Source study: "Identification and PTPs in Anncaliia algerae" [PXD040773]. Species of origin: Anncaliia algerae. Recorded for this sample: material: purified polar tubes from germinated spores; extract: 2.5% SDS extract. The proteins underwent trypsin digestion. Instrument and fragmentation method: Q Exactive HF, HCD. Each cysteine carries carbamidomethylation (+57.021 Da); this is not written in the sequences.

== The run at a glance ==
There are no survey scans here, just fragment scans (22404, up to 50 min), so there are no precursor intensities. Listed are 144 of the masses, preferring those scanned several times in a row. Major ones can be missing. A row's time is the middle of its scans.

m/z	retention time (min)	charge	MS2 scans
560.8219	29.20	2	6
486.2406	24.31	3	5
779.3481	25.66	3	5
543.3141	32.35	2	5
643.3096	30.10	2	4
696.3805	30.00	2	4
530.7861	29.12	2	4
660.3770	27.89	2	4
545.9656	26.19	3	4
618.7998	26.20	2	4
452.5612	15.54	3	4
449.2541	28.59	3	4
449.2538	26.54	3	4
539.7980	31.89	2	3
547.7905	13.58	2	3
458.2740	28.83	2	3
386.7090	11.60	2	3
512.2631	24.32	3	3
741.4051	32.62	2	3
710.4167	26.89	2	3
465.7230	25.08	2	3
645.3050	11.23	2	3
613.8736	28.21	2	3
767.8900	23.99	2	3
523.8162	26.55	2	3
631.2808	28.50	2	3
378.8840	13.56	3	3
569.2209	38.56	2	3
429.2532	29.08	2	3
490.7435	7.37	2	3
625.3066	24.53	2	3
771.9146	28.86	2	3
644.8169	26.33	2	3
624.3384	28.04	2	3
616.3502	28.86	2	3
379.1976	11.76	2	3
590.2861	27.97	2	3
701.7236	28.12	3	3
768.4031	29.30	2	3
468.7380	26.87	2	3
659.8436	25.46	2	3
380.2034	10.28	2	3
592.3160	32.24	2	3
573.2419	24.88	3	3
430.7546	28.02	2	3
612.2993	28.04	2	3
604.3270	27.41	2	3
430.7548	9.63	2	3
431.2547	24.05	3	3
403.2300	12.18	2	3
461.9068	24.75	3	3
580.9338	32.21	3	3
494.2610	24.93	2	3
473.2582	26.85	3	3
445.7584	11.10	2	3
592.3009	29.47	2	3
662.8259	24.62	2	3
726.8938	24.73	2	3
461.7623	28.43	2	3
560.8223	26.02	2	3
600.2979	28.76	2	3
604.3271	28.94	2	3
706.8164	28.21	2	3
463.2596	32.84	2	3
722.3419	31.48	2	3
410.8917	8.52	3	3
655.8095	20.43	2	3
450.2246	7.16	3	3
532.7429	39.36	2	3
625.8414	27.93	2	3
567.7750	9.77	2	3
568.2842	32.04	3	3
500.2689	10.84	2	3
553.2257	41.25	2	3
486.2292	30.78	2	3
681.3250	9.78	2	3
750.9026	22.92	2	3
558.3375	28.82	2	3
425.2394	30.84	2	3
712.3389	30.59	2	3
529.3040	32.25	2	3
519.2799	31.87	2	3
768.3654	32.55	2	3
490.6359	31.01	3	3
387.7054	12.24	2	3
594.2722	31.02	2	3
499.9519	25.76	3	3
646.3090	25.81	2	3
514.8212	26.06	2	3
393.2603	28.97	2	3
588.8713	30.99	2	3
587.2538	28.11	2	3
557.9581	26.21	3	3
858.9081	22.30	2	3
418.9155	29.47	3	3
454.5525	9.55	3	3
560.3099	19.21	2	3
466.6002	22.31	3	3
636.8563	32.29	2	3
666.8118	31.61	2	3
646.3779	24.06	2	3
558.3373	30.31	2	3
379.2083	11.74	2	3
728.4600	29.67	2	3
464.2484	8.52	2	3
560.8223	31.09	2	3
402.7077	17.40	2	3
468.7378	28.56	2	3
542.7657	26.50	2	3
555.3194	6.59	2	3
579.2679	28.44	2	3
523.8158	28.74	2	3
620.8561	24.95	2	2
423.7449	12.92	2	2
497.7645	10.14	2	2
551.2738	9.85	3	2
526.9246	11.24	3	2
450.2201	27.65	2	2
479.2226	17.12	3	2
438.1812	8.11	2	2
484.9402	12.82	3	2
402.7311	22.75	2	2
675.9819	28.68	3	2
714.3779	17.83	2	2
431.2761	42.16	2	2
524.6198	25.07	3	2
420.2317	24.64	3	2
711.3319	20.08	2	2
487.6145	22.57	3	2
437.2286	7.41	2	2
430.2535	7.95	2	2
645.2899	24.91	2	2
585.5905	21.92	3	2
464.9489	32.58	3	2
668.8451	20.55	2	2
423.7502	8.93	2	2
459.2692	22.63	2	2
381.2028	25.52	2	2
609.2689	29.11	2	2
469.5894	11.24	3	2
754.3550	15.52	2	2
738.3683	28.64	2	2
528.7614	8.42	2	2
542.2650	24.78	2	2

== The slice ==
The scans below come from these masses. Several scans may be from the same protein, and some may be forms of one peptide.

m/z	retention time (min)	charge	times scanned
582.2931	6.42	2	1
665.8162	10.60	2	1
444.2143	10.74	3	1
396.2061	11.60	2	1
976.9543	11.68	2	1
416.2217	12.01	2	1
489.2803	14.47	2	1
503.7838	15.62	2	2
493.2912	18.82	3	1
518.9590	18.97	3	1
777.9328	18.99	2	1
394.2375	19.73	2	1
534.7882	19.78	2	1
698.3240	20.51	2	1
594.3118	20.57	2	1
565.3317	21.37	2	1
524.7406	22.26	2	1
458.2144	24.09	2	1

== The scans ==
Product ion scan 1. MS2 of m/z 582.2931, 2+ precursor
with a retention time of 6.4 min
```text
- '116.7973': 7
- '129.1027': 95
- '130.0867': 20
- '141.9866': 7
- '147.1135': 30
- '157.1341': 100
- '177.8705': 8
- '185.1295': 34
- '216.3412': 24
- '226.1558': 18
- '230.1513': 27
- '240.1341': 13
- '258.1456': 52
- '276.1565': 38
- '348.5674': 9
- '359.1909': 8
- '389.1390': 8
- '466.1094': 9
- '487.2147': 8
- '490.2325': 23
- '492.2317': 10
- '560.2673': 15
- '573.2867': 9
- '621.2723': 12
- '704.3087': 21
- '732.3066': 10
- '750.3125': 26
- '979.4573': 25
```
Ions assigned:
| m/z | ion |
|---|---|
| 129.1027 | y1-H2O |
| 130.0867 | y1-NH3 |
| 147.1135 | y1 |
| 157.1341 | a2 |
| 185.1295 | b2 |
| 230.1513 | internal TK |
| 258.1456 | y2-H2O |
| 276.1565 | y2 |
| 359.1909 | internal TKE |
| 490.2325 | y8^2 |
| 492.2317 | y4 |
| 573.2867 | p-H2O^2 |
| 621.2723 | y5 |
| 732.3066 | y6-H2O |
| 750.3125 | y6 |
| 979.4573 | y8 |
Possible peptides: {"AITKEETDEK": "very strong, 98%"}

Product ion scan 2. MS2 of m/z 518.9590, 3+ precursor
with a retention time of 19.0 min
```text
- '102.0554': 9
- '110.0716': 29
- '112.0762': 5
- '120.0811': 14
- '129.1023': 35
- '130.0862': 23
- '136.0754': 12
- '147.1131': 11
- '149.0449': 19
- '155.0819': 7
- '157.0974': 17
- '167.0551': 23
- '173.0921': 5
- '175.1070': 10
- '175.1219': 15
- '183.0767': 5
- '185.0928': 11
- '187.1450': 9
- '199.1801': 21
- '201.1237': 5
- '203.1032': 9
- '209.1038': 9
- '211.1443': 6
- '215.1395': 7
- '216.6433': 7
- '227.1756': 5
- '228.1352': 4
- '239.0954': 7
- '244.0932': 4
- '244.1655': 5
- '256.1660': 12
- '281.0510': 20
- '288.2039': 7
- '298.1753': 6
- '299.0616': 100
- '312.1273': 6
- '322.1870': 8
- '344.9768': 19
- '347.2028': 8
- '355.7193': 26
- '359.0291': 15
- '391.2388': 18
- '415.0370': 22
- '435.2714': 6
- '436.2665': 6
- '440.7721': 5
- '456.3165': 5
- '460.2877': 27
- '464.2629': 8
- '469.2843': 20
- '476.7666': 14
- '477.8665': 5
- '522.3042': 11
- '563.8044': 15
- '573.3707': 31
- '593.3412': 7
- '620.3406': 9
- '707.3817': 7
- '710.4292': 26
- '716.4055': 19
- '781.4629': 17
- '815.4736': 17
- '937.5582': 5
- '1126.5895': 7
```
Ions assigned:
| m/z | ion |
|---|---|
| 110.0716 | H immonium |
| 175.1070 | a2 |
| 175.1219 | y1 |
| 185.0928 | b2-H2O |
| 203.1032 | b2 |
| 288.2039 | y2 |
| 298.1753 | b3-H2O |
| 476.7666 | y8^2 |
| 563.8044 | y10^2 |
| 620.3406 | y11^2 |
| 716.4055 | y6 |
| 815.4736 | y7 |
| 1126.5895 | y10 |
Possible peptides: {"TTLISSHVNQSVIR": "very strong, 99%"}

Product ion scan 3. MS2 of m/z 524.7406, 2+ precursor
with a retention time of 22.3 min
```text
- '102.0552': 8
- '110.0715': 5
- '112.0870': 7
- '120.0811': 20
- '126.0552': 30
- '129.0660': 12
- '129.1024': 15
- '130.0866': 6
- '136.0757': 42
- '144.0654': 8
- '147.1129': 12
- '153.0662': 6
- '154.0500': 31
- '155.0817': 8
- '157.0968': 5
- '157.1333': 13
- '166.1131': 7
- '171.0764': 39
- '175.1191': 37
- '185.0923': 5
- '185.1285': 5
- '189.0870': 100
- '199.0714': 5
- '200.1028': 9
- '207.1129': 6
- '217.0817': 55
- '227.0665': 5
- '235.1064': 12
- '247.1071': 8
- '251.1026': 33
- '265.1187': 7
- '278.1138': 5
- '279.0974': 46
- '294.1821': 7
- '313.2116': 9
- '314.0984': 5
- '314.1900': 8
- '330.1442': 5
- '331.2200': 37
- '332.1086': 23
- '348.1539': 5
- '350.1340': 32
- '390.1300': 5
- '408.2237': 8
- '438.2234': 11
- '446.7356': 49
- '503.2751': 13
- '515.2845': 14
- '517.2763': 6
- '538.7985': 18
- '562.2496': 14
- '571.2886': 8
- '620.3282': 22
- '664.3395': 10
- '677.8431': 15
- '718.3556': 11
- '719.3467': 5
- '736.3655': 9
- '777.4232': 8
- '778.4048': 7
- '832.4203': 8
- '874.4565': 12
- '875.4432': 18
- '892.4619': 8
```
Ions assigned:
| m/z | ion |
|---|---|
| 120.0811 | F immonium |
| 129.1024 | y1-H2O |
| 130.0866 | y1-NH3 |
| 136.0757 | Y immonium |
| 147.1129 | y1 |
| 189.0870 | a2 |
| 199.0714 | b2-H2O |
| 217.0817 | b2 |
| 294.1821 | y2 |
| 314.0984 | b3-NH3 |
| 408.2237 | y3 |
| 571.2886 | y4 |
| 718.3556 | y5 |
Possible peptides: {"TDNFYNFK": "very strong, 99%"}

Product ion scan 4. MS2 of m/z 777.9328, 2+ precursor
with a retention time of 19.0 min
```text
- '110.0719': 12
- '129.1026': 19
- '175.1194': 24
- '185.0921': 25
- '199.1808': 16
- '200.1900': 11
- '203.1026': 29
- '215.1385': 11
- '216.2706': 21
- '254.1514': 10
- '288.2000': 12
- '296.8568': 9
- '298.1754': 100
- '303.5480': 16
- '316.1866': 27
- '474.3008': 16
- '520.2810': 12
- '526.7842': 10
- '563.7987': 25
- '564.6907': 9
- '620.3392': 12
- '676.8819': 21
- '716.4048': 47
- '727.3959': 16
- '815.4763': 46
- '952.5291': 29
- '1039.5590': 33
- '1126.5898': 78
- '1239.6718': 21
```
The same neutral mass as scan 2, at another charge and at about the same time. The peaks in common include that scan's b2, y1, y2, y6, y7, y10, y10^2 and y11^2.
Ions assigned:
| m/z | ion |
|---|---|
| 110.0719 | H immonium |
| 175.1194 | y1 |
| 185.0921 | b2-H2O |
| 203.1026 | b2 |
| 215.1385 | internal TL |
| 288.2000 | y2 |
| 298.1754 | b3-H2O |
| 316.1866 | b3 |
| 474.3008 | y4 |
| 520.2810 | y9^2 |
| 563.7987 | y10^2 |
| 620.3392 | y11^2 |
| 676.8819 | y12^2 |
| 716.4048 | y6 |
| 727.3959 | y13^2 |
| 815.4763 | y7 |
| 952.5291 | y8 |
| 1039.5590 | y9 |
| 1126.5898 | y10 |
| 1239.6718 | y11 |
Possible peptides: {"TTLISSHVNQSVIR": "very strong, 99%"}

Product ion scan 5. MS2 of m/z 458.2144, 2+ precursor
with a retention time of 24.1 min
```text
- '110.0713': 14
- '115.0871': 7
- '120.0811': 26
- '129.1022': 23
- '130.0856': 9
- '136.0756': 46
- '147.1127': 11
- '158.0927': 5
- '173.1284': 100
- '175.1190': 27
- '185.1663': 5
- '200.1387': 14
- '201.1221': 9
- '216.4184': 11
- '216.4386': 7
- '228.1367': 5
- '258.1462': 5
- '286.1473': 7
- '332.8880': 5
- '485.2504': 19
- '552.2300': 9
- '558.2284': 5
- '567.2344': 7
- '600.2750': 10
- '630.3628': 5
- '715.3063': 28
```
Ions assigned:
| m/z | ion |
|---|---|
| 120.0811 | F immonium |
| 136.0756 | Y immonium |
| 158.0927 | y1-NH3 |
| 173.1284 | a2 |
| 175.1190 | y1 |
| 201.1221 | b2 |
| 485.2504 | y3 |
| 600.2750 | y4 |
| 715.3063 | y5 |
Possible peptides: {"SIDDFYR": "strong, 95%"}

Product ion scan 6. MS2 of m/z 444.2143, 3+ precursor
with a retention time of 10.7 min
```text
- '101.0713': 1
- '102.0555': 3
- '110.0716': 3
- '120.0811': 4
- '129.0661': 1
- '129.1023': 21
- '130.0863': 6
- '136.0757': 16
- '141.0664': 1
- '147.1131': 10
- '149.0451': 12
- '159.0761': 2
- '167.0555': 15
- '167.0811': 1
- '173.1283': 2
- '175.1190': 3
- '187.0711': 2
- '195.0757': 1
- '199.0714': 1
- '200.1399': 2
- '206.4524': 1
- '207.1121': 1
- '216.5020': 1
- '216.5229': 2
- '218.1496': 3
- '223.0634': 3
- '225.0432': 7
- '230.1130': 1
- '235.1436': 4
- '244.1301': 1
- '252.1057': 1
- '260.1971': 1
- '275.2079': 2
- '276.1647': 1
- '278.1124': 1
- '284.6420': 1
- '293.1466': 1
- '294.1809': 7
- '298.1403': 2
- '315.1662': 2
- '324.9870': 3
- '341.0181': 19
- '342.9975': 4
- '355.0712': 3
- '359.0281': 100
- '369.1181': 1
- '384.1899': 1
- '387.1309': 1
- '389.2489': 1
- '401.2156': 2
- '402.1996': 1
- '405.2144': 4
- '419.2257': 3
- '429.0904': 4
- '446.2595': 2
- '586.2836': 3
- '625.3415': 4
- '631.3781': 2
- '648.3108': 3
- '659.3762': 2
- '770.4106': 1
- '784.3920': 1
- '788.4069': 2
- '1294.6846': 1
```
Ions assigned:
| m/z | ion |
|---|---|
| 101.0713 | Q immonium |
| 102.0555 | E immonium |
| 120.0811 | F immonium |
| 129.1023 | y1-H2O |
| 130.0863 | y1-NH3 |
| 136.0757 | Y immonium |
| 147.1131 | y1 |
| 284.6420 | y4-H2O^2 |
| 294.1809 | y2 |
| 298.1403 | b3-NH3 |
| 315.1662 | b3 |
| 384.1899 | b4-H2O |
| 402.1996 | b4 |
| 405.2144 | y3-H2O |
| 586.2836 | y4 |
Possible peptides: {"KGESQTNYEFK": "very strong, 99%"}

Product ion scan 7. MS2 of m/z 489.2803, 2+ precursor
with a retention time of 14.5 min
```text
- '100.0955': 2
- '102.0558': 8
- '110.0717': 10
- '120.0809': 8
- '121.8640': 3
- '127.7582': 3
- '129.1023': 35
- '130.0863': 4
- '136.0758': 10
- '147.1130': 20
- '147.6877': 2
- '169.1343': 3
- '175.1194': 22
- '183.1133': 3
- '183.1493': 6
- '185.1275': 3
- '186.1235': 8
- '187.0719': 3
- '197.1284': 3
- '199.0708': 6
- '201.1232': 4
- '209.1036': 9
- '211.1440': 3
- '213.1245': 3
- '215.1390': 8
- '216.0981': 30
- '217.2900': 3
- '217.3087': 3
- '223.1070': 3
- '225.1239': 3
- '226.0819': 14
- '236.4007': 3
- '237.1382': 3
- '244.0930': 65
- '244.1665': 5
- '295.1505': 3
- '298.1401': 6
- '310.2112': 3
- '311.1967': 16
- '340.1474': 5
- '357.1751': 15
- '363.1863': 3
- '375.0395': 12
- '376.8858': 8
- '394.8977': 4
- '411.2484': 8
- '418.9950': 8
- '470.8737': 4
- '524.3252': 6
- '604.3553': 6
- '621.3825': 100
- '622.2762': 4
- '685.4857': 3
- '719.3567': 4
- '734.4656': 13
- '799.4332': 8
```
Ions assigned:
| m/z | ion |
|---|---|
| 102.0558 | E immonium |
| 110.0717 | H immonium |
| 175.1194 | y1 |
| 183.1493 | internal IP-CO |
| 211.1440 | internal IP |
| 216.0981 | a2 |
| 226.0819 | b2-H2O |
| 244.0930 | b2 |
| 295.1505 | y2-NH3 |
| 310.2112 | internal PIV |
| 311.1967 | y5^2 |
| 340.1474 | b3-NH3 |
| 357.1751 | b3 |
| 411.2484 | y3 |
| 524.3252 | y4 |
| 604.3553 | y5-NH3 |
| 621.3825 | y5 |
| 734.4656 | y6 |
Possible peptides: {"NEIPIVHR": "very strong, 98%"}

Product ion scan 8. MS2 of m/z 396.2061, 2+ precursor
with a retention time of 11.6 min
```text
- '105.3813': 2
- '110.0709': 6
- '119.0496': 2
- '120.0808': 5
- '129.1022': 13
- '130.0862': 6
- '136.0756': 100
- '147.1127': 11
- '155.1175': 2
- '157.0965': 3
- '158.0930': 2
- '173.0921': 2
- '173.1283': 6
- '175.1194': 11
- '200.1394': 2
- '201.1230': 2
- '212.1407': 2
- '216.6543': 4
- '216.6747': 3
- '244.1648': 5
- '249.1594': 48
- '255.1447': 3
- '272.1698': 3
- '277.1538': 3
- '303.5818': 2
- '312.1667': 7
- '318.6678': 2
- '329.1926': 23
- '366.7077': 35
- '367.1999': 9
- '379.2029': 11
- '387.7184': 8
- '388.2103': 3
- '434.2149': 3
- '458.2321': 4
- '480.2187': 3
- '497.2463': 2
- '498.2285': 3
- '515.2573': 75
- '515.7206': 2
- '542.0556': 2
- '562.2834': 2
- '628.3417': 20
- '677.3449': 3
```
Ions assigned:
| m/z | ion |
|---|---|
| 136.0756 | Y immonium |
| 158.0930 | y1-NH3 |
| 175.1194 | y1 |
| 249.1594 | a2 |
| 255.1447 | y2-NH3 |
| 272.1698 | y2 |
| 277.1538 | b2 |
| 312.1667 | y3-NH3 |
| 329.1926 | y3 |
| 458.2321 | y4 |
| 497.2463 | y5-H2O |
| 498.2285 | y5-NH3 |
| 515.2573 | y5 |
| 628.3417 | y6 |
Possible peptides: {"YLGEGPR": "very strong, 99%"}

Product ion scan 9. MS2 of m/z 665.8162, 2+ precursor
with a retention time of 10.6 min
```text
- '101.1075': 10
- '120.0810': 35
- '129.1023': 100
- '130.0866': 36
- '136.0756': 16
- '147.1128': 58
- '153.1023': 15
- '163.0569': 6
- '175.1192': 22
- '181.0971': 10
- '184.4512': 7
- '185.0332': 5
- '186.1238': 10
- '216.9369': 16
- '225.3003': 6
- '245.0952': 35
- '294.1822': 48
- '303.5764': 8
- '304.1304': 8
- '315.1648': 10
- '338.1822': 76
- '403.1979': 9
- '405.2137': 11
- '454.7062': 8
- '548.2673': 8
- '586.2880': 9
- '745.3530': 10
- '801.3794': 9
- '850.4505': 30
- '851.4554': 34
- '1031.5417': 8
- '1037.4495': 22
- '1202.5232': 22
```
The same neutral mass as scan 6, in a different charge state and at about the same time. Shared peaks include scan 6's b3, y1, y2 and y4.
Ions assigned:
| m/z | ion |
|---|---|
| 101.1075 | a1 |
| 120.0810 | F immonium |
| 129.1023 | y1-H2O |
| 130.0866 | y1-NH3 |
| 136.0756 | Y immonium |
| 147.1128 | y1 |
| 186.1238 | b2 |
| 294.1822 | y2 |
| 315.1648 | b3 |
| 405.2137 | y3-H2O |
| 454.7062 | b8^2 |
| 586.2880 | y4 |
| 745.3530 | b7 |
| 801.3794 | y6 |
| 1037.4495 | b9 |
| 1202.5232 | y10 |
Possible peptides: {"KGESQTNYEFK": "very strong, 99%"}

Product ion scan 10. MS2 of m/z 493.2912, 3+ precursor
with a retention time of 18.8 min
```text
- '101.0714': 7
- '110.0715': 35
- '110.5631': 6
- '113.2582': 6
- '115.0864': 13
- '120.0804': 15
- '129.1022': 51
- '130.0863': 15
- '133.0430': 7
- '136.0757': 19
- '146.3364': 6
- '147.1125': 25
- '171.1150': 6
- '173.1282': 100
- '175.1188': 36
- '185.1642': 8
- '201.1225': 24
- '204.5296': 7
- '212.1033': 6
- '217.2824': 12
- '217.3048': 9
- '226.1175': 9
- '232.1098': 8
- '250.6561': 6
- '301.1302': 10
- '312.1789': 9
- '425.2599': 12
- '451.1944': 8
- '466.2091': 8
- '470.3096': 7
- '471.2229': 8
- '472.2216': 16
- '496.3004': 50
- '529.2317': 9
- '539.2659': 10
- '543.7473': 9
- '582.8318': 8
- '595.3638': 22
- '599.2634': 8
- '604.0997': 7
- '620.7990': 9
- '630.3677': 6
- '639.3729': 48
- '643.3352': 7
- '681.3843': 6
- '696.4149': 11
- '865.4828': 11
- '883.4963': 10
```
Ions assigned:
| m/z | ion |
|---|---|
| 110.0715 | H immonium |
| 173.1282 | a2 |
| 175.1188 | y1 |
| 201.1225 | b2 |
| 212.1033 | internal PN |
| 312.1789 | y2 |
| 425.2599 | y3 |
| 470.3096 | b4 |
| 496.3004 | y4 |
| 582.8318 | y10^2 |
| 595.3638 | y5 |
| 630.3677 | y11-H2O^2 |
| 639.3729 | y11^2 |
| 696.4149 | y6 |
| 865.4828 | b8-H2O |
| 883.4963 | b8 |
Possible peptides: {"SLLRPNTTVALHR": "very strong, 99%"}

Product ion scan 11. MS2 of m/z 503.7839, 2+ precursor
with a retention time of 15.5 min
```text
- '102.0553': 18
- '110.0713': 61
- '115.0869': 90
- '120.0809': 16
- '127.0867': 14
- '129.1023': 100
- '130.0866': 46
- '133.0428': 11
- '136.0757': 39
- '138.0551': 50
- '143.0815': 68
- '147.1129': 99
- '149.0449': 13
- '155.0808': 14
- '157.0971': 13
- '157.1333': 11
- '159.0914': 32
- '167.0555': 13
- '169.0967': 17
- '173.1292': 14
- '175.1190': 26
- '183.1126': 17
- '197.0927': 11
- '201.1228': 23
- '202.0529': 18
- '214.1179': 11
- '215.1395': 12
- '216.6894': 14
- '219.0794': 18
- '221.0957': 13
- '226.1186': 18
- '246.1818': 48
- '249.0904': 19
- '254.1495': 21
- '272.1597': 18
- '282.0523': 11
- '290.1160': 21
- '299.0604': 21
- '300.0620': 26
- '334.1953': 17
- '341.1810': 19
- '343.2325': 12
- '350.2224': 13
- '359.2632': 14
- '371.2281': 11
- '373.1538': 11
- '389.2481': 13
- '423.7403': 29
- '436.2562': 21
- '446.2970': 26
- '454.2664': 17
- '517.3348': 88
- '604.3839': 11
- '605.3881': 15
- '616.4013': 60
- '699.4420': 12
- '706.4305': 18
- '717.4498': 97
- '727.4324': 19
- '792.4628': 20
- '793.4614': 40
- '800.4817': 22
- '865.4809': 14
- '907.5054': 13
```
Ions assigned:
| m/z | ion |
|---|---|
| 115.0869 | a2 |
| 129.1023 | y1-H2O |
| 130.0866 | y1-NH3 |
| 143.0815 | b2 |
| 147.1129 | y1 |
| 173.1292 | internal TV-CO |
| 183.1126 | internal TV-H2O |
| 201.1228 | internal TV |
| 219.0794 | internal AM[Oxidation] |
| 221.0957 | internal M[Oxidation]T-CO |
| 226.1186 | b3-CH4SO |
| 246.1818 | y2 |
| 249.0904 | internal M[Oxidation]T |
| 254.1495 | internal TVA-H2O |
| 272.1597 | internal TVA |
| 290.1160 | b3 |
| 350.2224 | y7-H2O^2 |
| 359.2632 | y3 |
| 371.2281 | internal VASI |
| 373.1538 | b4-H2O |
| 423.7403 | y8-H2O^2 |
| 446.2970 | y4 |
| 517.3348 | y5 |
| 616.4013 | y6 |
| 699.4420 | y7-H2O |
| 717.4498 | y7 |
| 800.4817 | y8-CH4SO |
Possible peptides: {"AAM[Oxidation]TVASIVK": "very strong, 99%"}

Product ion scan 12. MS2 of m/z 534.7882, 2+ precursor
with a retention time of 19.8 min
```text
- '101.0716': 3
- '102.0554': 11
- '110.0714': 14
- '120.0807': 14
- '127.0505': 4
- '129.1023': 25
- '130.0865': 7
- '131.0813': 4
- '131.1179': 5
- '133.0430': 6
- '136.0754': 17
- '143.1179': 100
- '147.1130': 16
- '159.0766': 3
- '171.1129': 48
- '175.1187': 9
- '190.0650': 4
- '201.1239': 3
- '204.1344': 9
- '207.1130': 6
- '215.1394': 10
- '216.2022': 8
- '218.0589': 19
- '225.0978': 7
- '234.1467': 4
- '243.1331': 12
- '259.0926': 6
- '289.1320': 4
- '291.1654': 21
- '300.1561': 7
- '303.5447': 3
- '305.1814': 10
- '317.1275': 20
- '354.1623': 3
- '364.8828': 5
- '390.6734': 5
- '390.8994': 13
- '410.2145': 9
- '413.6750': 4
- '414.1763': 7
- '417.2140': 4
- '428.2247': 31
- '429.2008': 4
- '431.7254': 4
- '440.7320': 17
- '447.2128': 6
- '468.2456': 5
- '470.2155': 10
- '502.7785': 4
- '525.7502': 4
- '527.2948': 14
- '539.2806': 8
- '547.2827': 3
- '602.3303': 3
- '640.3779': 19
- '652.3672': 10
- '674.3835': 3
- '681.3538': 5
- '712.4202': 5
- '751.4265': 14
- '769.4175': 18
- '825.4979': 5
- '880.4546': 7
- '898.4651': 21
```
Ions assigned:
| m/z | ion |
|---|---|
| 102.0554 | E immonium |
| 110.0714 | H immonium |
| 129.1023 | y1-H2O |
| 130.0865 | y1-NH3 |
| 143.1179 | a2 |
| 147.1130 | y1 |
| 171.1129 | b2 |
| 204.1344 | y2 |
| 215.1394 | internal LE-CO |
| 225.0978 | internal HS |
| 243.1331 | internal LE |
| 259.0926 | internal EE |
| 291.1654 | y3 |
| 300.1561 | b3 |
| 410.2145 | y4-H2O |
| 428.2247 | y4 |
| 429.2008 | b4 |
| 440.7320 | y8-H2O^2 |
| 527.2948 | y5 |
| 640.3779 | y6 |
| 769.4175 | y7 |
| 880.4546 | y8-H2O |
| 898.4651 | y8 |
Possible peptides: {"GLEELVHSGK": "very strong, 99%"}

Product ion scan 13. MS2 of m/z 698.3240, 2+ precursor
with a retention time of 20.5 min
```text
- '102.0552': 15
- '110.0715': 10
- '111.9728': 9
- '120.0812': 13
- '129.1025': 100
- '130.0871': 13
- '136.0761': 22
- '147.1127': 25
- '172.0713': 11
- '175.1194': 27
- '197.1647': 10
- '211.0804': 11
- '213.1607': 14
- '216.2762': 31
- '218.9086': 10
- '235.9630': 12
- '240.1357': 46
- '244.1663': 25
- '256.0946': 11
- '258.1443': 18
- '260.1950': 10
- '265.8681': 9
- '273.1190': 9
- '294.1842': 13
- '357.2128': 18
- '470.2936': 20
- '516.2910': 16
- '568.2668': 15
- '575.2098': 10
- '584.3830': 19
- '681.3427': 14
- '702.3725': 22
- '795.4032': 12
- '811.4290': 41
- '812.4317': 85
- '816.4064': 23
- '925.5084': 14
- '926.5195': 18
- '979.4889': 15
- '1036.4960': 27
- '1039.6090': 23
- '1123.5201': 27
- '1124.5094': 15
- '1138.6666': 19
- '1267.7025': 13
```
Ions assigned:
| m/z | ion |
|---|---|
| 136.0761 | Y immonium |
| 172.0713 | b2 |
| 175.1194 | y1 |
| 256.0946 | b3-NH3 |
| 273.1190 | b3 |
| 516.2910 | y4 |
| 702.3725 | y5 |
| 816.4064 | y6 |
| 979.4889 | y7 |
| 1036.4960 | y8 |
| 1123.5201 | y9 |
Possible peptides: {"NGTSGYNWNNLR": "very strong, 99%"}

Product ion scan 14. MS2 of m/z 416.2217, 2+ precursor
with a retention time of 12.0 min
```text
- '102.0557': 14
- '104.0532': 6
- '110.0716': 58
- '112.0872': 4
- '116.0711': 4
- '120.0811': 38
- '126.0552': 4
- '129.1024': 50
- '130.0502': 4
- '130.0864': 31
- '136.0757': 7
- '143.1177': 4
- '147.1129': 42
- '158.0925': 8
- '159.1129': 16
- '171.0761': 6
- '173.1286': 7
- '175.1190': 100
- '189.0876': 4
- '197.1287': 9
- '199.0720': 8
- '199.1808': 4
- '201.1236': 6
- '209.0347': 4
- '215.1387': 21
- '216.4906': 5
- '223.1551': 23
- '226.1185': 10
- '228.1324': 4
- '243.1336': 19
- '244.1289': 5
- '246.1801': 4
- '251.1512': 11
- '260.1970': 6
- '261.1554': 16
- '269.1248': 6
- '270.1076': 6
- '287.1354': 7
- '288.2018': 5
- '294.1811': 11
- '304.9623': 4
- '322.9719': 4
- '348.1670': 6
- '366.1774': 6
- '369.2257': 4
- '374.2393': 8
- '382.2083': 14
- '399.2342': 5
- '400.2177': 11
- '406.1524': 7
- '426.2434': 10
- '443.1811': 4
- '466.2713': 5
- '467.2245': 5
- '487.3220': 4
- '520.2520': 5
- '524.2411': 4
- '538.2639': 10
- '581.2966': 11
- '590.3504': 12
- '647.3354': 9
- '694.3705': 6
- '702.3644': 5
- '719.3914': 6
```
Ions assigned:
| m/z | ion |
|---|---|
| 110.0716 | H immonium |
| 120.0811 | F immonium |
| 129.1024 | y1-H2O |
| 130.0864 | y1-NH3 |
| 147.1129 | y1 |
| 223.1551 | a2 |
| 251.1512 | b2 |
| 294.1811 | y2 |
| 348.1670 | b3-H2O |
| 366.1774 | b3 |
| 466.2713 | y4 |
| 467.2245 | b4 |
| 520.2520 | b5-H2O |
| 538.2639 | b5 |
| 581.2966 | y5 |
| 694.3705 | y6 |
Possible peptides: {"HIDTAFK": "strong, 90%"}

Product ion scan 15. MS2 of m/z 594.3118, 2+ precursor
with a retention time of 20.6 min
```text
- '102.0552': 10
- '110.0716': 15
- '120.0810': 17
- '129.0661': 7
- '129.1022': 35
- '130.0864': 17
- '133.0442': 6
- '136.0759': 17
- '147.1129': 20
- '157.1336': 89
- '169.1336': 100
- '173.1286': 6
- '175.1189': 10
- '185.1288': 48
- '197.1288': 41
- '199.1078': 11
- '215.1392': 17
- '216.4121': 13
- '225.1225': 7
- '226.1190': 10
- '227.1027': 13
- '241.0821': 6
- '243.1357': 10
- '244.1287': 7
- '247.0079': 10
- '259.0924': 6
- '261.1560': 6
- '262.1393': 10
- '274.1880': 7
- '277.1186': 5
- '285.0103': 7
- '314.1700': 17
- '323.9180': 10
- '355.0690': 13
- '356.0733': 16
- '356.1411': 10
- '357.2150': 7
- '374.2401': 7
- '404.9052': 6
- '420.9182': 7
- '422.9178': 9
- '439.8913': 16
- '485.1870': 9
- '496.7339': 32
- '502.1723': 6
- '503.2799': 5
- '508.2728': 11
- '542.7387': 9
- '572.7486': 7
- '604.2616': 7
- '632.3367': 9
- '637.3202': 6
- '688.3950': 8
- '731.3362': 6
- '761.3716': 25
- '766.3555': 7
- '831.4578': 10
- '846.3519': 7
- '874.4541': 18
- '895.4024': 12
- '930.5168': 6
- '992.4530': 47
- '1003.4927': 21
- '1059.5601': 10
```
Ions assigned:
| m/z | ion |
|---|---|
| 102.0552 | E immonium |
| 129.1022 | y1-H2O |
| 130.0864 | y1-NH3 |
| 147.1129 | y1 |
| 157.1336 | a2 |
| 185.1288 | b2 |
| 314.1700 | b3 |
| 357.2150 | y3-NH3 |
| 374.2401 | y3 |
| 503.2799 | y4 |
| 761.3716 | y6 |
| 874.4541 | y7 |
| 1003.4927 | y8 |
Possible peptides: {"ALEIEEENIK": "very strong, 98%"}

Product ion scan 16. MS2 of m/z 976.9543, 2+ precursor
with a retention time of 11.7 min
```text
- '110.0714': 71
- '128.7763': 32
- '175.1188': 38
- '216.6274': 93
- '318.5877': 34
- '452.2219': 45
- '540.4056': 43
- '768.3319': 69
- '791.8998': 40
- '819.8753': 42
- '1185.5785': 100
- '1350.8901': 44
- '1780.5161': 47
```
Ions assigned:
| m/z | ion |
|---|---|
| 110.0714 | H immonium |
| 175.1188 | y1 |
| 452.2219 | b4 |
| 768.3319 | b7 |
| 819.8753 | y14^2 |
| 1185.5785 | y10 |
Possible peptides: {"NSLHSNDPATQNQIEER": "strong, 90%"}

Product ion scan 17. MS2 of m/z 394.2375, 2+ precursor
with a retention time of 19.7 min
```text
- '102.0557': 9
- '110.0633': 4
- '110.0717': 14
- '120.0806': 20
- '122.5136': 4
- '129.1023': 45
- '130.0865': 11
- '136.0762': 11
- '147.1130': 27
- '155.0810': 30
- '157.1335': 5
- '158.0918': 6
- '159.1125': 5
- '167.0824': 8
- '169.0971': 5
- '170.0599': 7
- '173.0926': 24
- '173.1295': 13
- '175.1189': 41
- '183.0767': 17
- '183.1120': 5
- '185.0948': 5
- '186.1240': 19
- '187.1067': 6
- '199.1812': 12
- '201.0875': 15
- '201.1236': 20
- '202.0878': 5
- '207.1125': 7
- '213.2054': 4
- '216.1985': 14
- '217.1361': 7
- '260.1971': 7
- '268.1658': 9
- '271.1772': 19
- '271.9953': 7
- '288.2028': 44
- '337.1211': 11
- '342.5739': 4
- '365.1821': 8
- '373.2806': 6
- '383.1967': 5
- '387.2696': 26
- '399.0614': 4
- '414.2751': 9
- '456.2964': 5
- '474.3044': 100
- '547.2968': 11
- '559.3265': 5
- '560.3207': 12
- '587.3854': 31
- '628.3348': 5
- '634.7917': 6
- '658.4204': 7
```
Ions assigned:
| m/z | ion |
|---|---|
| 102.0557 | a1 |
| 158.0918 | y1-NH3 |
| 159.1125 | internal SV-CO |
| 169.0971 | internal SV-H2O |
| 173.0926 | a2 |
| 173.1295 | internal LS-CO |
| 175.1189 | y1 |
| 183.0767 | b2-H2O |
| 183.1120 | internal LS-H2O |
| 187.1067 | internal SV |
| 201.0875 | b2 |
| 201.1236 | internal LS |
| 271.1772 | y2-NH3 |
| 288.2028 | y2 |
| 383.1967 | b4-H2O |
| 387.2696 | y3 |
| 456.2964 | y4-H2O |
| 474.3044 | y4 |
| 587.3854 | y5 |
| 658.4204 | y6 |
Possible peptides: {"EALSVLR": "very strong, 99%"}

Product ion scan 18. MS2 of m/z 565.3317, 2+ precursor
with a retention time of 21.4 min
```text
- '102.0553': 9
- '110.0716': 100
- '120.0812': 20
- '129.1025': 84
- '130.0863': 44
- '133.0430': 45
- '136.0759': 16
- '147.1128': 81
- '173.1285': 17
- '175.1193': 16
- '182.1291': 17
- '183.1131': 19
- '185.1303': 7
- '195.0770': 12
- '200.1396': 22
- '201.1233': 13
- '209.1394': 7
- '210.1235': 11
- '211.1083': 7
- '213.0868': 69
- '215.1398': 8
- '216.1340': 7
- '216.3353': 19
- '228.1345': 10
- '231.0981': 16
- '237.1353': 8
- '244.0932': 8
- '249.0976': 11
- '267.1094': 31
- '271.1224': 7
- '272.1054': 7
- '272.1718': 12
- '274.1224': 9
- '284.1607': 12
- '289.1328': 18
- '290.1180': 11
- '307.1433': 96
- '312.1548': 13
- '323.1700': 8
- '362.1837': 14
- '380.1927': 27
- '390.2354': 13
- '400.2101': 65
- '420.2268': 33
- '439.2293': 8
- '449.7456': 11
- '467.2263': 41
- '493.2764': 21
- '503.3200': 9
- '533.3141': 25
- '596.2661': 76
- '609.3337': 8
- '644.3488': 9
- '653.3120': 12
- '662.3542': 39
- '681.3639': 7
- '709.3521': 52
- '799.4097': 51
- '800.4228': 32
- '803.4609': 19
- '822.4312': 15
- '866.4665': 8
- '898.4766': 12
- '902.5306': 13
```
Ions assigned:
| m/z | ion |
|---|---|
| 129.1025 | y1-H2O |
| 130.0863 | y1-NH3 |
| 147.1128 | y1 |
| 200.1396 | a2 |
| 210.1235 | b2-H2O |
| 211.1083 | b2-NH3 |
| 228.1345 | b2 |
| 390.2354 | y4 |
| 503.3200 | y5 |
| 609.3337 | b6-H2O |
| 803.4609 | y8 |
| 866.4665 | b9-H2O |
| 902.5306 | y9 |
Possible peptides: {"QVVSNVLGSVK": "strong, 90%"}

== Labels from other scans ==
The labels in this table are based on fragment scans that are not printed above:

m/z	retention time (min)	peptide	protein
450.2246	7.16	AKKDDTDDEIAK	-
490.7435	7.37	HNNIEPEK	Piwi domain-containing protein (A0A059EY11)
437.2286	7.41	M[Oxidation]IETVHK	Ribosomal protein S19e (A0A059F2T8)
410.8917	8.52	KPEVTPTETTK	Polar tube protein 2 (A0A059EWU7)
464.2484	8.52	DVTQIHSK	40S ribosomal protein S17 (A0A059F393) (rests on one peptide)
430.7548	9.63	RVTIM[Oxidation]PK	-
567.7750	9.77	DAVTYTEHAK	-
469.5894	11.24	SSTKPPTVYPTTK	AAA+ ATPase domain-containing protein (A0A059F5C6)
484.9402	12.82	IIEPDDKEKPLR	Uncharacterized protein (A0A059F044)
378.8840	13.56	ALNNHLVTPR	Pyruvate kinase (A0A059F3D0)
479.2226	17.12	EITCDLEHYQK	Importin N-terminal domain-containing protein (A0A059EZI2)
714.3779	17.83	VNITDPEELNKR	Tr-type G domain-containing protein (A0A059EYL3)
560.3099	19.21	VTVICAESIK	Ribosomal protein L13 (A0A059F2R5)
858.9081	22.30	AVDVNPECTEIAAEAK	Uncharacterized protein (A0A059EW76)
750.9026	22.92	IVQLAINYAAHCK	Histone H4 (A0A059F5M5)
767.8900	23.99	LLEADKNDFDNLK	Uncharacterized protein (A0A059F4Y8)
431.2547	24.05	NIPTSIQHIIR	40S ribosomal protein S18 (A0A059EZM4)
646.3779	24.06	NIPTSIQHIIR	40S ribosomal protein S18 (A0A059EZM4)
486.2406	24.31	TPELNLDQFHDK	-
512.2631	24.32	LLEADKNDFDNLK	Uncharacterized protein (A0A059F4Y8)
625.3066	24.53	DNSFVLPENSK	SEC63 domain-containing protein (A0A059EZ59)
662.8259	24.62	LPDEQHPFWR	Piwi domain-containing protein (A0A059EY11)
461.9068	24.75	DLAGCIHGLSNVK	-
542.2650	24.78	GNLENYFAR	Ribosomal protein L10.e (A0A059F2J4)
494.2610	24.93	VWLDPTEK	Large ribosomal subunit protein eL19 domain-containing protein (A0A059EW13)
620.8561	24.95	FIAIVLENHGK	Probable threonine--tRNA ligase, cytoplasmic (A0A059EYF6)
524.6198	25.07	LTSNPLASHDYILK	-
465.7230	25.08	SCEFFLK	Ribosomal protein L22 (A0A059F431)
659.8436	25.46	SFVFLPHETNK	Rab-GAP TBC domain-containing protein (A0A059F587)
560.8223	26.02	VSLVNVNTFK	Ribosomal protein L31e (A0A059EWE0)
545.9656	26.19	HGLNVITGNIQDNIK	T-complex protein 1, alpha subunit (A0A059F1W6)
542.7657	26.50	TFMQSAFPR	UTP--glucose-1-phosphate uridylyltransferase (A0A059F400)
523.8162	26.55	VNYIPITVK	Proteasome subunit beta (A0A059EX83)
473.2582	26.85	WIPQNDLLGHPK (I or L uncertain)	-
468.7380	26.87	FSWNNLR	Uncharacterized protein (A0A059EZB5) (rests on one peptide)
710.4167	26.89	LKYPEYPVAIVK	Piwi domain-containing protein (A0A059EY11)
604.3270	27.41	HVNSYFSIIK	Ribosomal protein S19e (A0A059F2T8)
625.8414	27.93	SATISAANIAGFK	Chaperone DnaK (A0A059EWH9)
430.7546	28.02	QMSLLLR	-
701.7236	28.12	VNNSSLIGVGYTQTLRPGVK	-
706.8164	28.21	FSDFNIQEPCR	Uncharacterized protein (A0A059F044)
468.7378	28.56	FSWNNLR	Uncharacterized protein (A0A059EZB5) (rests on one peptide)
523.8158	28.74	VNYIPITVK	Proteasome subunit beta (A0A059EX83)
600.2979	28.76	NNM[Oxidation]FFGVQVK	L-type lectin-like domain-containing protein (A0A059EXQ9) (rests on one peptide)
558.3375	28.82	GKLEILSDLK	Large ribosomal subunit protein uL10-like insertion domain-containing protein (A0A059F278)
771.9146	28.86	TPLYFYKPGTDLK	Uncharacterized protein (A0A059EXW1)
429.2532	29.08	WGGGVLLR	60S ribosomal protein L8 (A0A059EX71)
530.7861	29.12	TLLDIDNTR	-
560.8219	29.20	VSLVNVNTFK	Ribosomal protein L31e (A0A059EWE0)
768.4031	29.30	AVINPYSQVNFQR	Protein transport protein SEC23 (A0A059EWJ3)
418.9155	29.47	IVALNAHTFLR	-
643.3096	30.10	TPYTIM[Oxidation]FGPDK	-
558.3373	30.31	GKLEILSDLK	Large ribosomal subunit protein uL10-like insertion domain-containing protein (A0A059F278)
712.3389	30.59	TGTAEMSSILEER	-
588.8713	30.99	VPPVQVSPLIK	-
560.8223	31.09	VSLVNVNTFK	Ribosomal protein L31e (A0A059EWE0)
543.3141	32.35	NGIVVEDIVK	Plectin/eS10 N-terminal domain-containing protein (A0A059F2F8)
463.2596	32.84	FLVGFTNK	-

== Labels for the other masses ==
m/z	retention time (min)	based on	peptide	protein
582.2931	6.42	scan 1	AITKEETDEK	60S ribosomal protein L3 (A0A059EXY0)
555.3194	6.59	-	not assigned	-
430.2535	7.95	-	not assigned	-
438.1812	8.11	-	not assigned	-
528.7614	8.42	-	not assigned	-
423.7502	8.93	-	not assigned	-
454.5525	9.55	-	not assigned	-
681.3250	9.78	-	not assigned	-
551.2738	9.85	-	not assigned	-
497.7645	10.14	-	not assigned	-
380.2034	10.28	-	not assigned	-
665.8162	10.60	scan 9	KGESQTNYEFK	T-complex protein 1 subunit gamma (A0A059F3Q1)
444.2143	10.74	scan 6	KGESQTNYEFK	T-complex protein 1 subunit gamma (A0A059F3Q1)
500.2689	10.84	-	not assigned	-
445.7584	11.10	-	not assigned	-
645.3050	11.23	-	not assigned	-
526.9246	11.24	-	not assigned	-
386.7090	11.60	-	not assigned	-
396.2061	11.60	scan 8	YLGEGPR	26S proteasome regulatory subunit 6B homolog (A0A059F544)
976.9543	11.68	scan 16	NSLHSNDPATQNQIEER	Importin N-terminal domain-containing protein (A0A059EWL8)
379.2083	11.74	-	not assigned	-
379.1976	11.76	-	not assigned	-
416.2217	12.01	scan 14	HIDTAFK	NADP-dependent oxidoreductase domain-containing protein (A0A059EY04)
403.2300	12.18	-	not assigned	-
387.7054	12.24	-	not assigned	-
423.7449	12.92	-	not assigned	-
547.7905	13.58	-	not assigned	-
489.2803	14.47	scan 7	NEIPIVHR	Signal peptidase complex catalytic subunit SEC11 (A0A059F3N4)
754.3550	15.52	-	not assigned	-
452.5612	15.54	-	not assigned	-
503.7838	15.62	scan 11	AAM[Oxidation]TVASIVK	T-complex protein 1 subunit gamma (A0A059F3Q1)
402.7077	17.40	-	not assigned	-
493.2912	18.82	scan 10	SLLRPNTTVALHR	26S proteasome regulatory subunit 6B homolog (A0A059F544)
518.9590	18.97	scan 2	TTLISSHVNQSVIR	60S ribosomal protein L3 (A0A059EXY0)
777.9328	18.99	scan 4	TTLISSHVNQSVIR	60S ribosomal protein L3 (A0A059EXY0)
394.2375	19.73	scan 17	EALSVLR	Importin N-terminal domain-containing protein (A0A059EWL8)
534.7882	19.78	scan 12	GLEELVHSGK	NADP-dependent oxidoreductase domain-containing protein (A0A059EY04)
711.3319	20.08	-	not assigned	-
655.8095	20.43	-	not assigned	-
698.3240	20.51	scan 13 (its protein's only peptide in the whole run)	NGTSGYNWNNLR	Uncharacterized protein (A0A059F028) (rests on one peptide)
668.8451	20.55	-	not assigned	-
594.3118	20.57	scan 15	ALEIEEENIK	T-complex protein 1 subunit gamma (A0A059F3Q1)
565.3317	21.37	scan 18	QVVSNVLGSVK	Sec1 family protein (A0A059EZG7)
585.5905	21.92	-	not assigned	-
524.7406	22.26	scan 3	TDNFYNFK	V-SNARE coiled-coil homology domain-containing protein (A0A059F1P8)
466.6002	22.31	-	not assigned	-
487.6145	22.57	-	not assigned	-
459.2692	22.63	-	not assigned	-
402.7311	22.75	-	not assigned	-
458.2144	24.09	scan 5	SIDDFYR	Sec1 family protein (A0A059EZG7)
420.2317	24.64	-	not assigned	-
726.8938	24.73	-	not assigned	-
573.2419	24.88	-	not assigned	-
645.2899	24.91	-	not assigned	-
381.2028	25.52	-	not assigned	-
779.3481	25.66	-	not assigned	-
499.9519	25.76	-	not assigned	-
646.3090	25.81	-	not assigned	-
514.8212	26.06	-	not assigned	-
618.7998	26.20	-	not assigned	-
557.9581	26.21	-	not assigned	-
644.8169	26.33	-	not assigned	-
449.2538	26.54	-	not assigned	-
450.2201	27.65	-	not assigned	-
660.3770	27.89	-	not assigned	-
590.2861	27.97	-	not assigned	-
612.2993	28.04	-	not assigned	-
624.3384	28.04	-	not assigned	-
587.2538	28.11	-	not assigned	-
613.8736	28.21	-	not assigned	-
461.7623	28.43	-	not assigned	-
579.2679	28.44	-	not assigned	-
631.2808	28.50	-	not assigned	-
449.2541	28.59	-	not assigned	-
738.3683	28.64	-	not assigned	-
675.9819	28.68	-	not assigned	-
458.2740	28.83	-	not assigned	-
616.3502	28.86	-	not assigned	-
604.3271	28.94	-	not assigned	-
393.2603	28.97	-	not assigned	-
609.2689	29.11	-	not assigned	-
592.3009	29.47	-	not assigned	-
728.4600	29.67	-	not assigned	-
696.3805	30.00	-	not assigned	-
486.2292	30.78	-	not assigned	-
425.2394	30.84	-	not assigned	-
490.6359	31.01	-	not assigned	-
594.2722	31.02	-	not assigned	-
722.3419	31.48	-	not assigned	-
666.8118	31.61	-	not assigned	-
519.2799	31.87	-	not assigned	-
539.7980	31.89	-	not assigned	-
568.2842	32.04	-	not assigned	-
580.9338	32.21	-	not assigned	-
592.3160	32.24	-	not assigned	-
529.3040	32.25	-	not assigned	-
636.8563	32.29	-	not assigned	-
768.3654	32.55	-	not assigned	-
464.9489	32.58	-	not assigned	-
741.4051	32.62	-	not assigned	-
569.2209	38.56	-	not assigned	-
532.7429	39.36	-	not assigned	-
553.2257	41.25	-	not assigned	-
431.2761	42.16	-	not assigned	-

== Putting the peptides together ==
- Scans 1, 2 and 4: 2 peptides of 60S ribosomal protein L3 (H312_03065, A0A059EXY0). These scans cover residues 103-116 and 136-145 of its 381 residues.
- Scans 5 and 18: 2 peptides of Sec1 family protein (H312_02352, A0A059EZG7). These scans cover residues 333-339 and 411-421 of its 517 residues.
- Scans 6, 9, 11 and 15: 3 peptides of T-complex protein 1 subunit gamma (H312_01014, A0A059F3Q1). These scans cover residues 26-35, 243-253 and 261-270 of its 520 residues.
- Scans 8 and 10: 2 peptides of 26S proteasome regulatory subunit 6B homolog (H312_00368, A0A059F544). These scans cover residues 85-97 and 202-208 of its 381 residues.
- Scans 12 and 14: 2 peptides of NADP-dependent oxidoreductase domain-containing protein (H312_02683, A0A059EY04). These scans cover residues 45-51 and 149-158 of its 308 residues.
- Scans 16 and 17: 2 peptides of Importin N-terminal domain-containing protein (H312_03491, A0A059EWL8). These scans cover residues 68-84 and 823-829 of its 829 residues.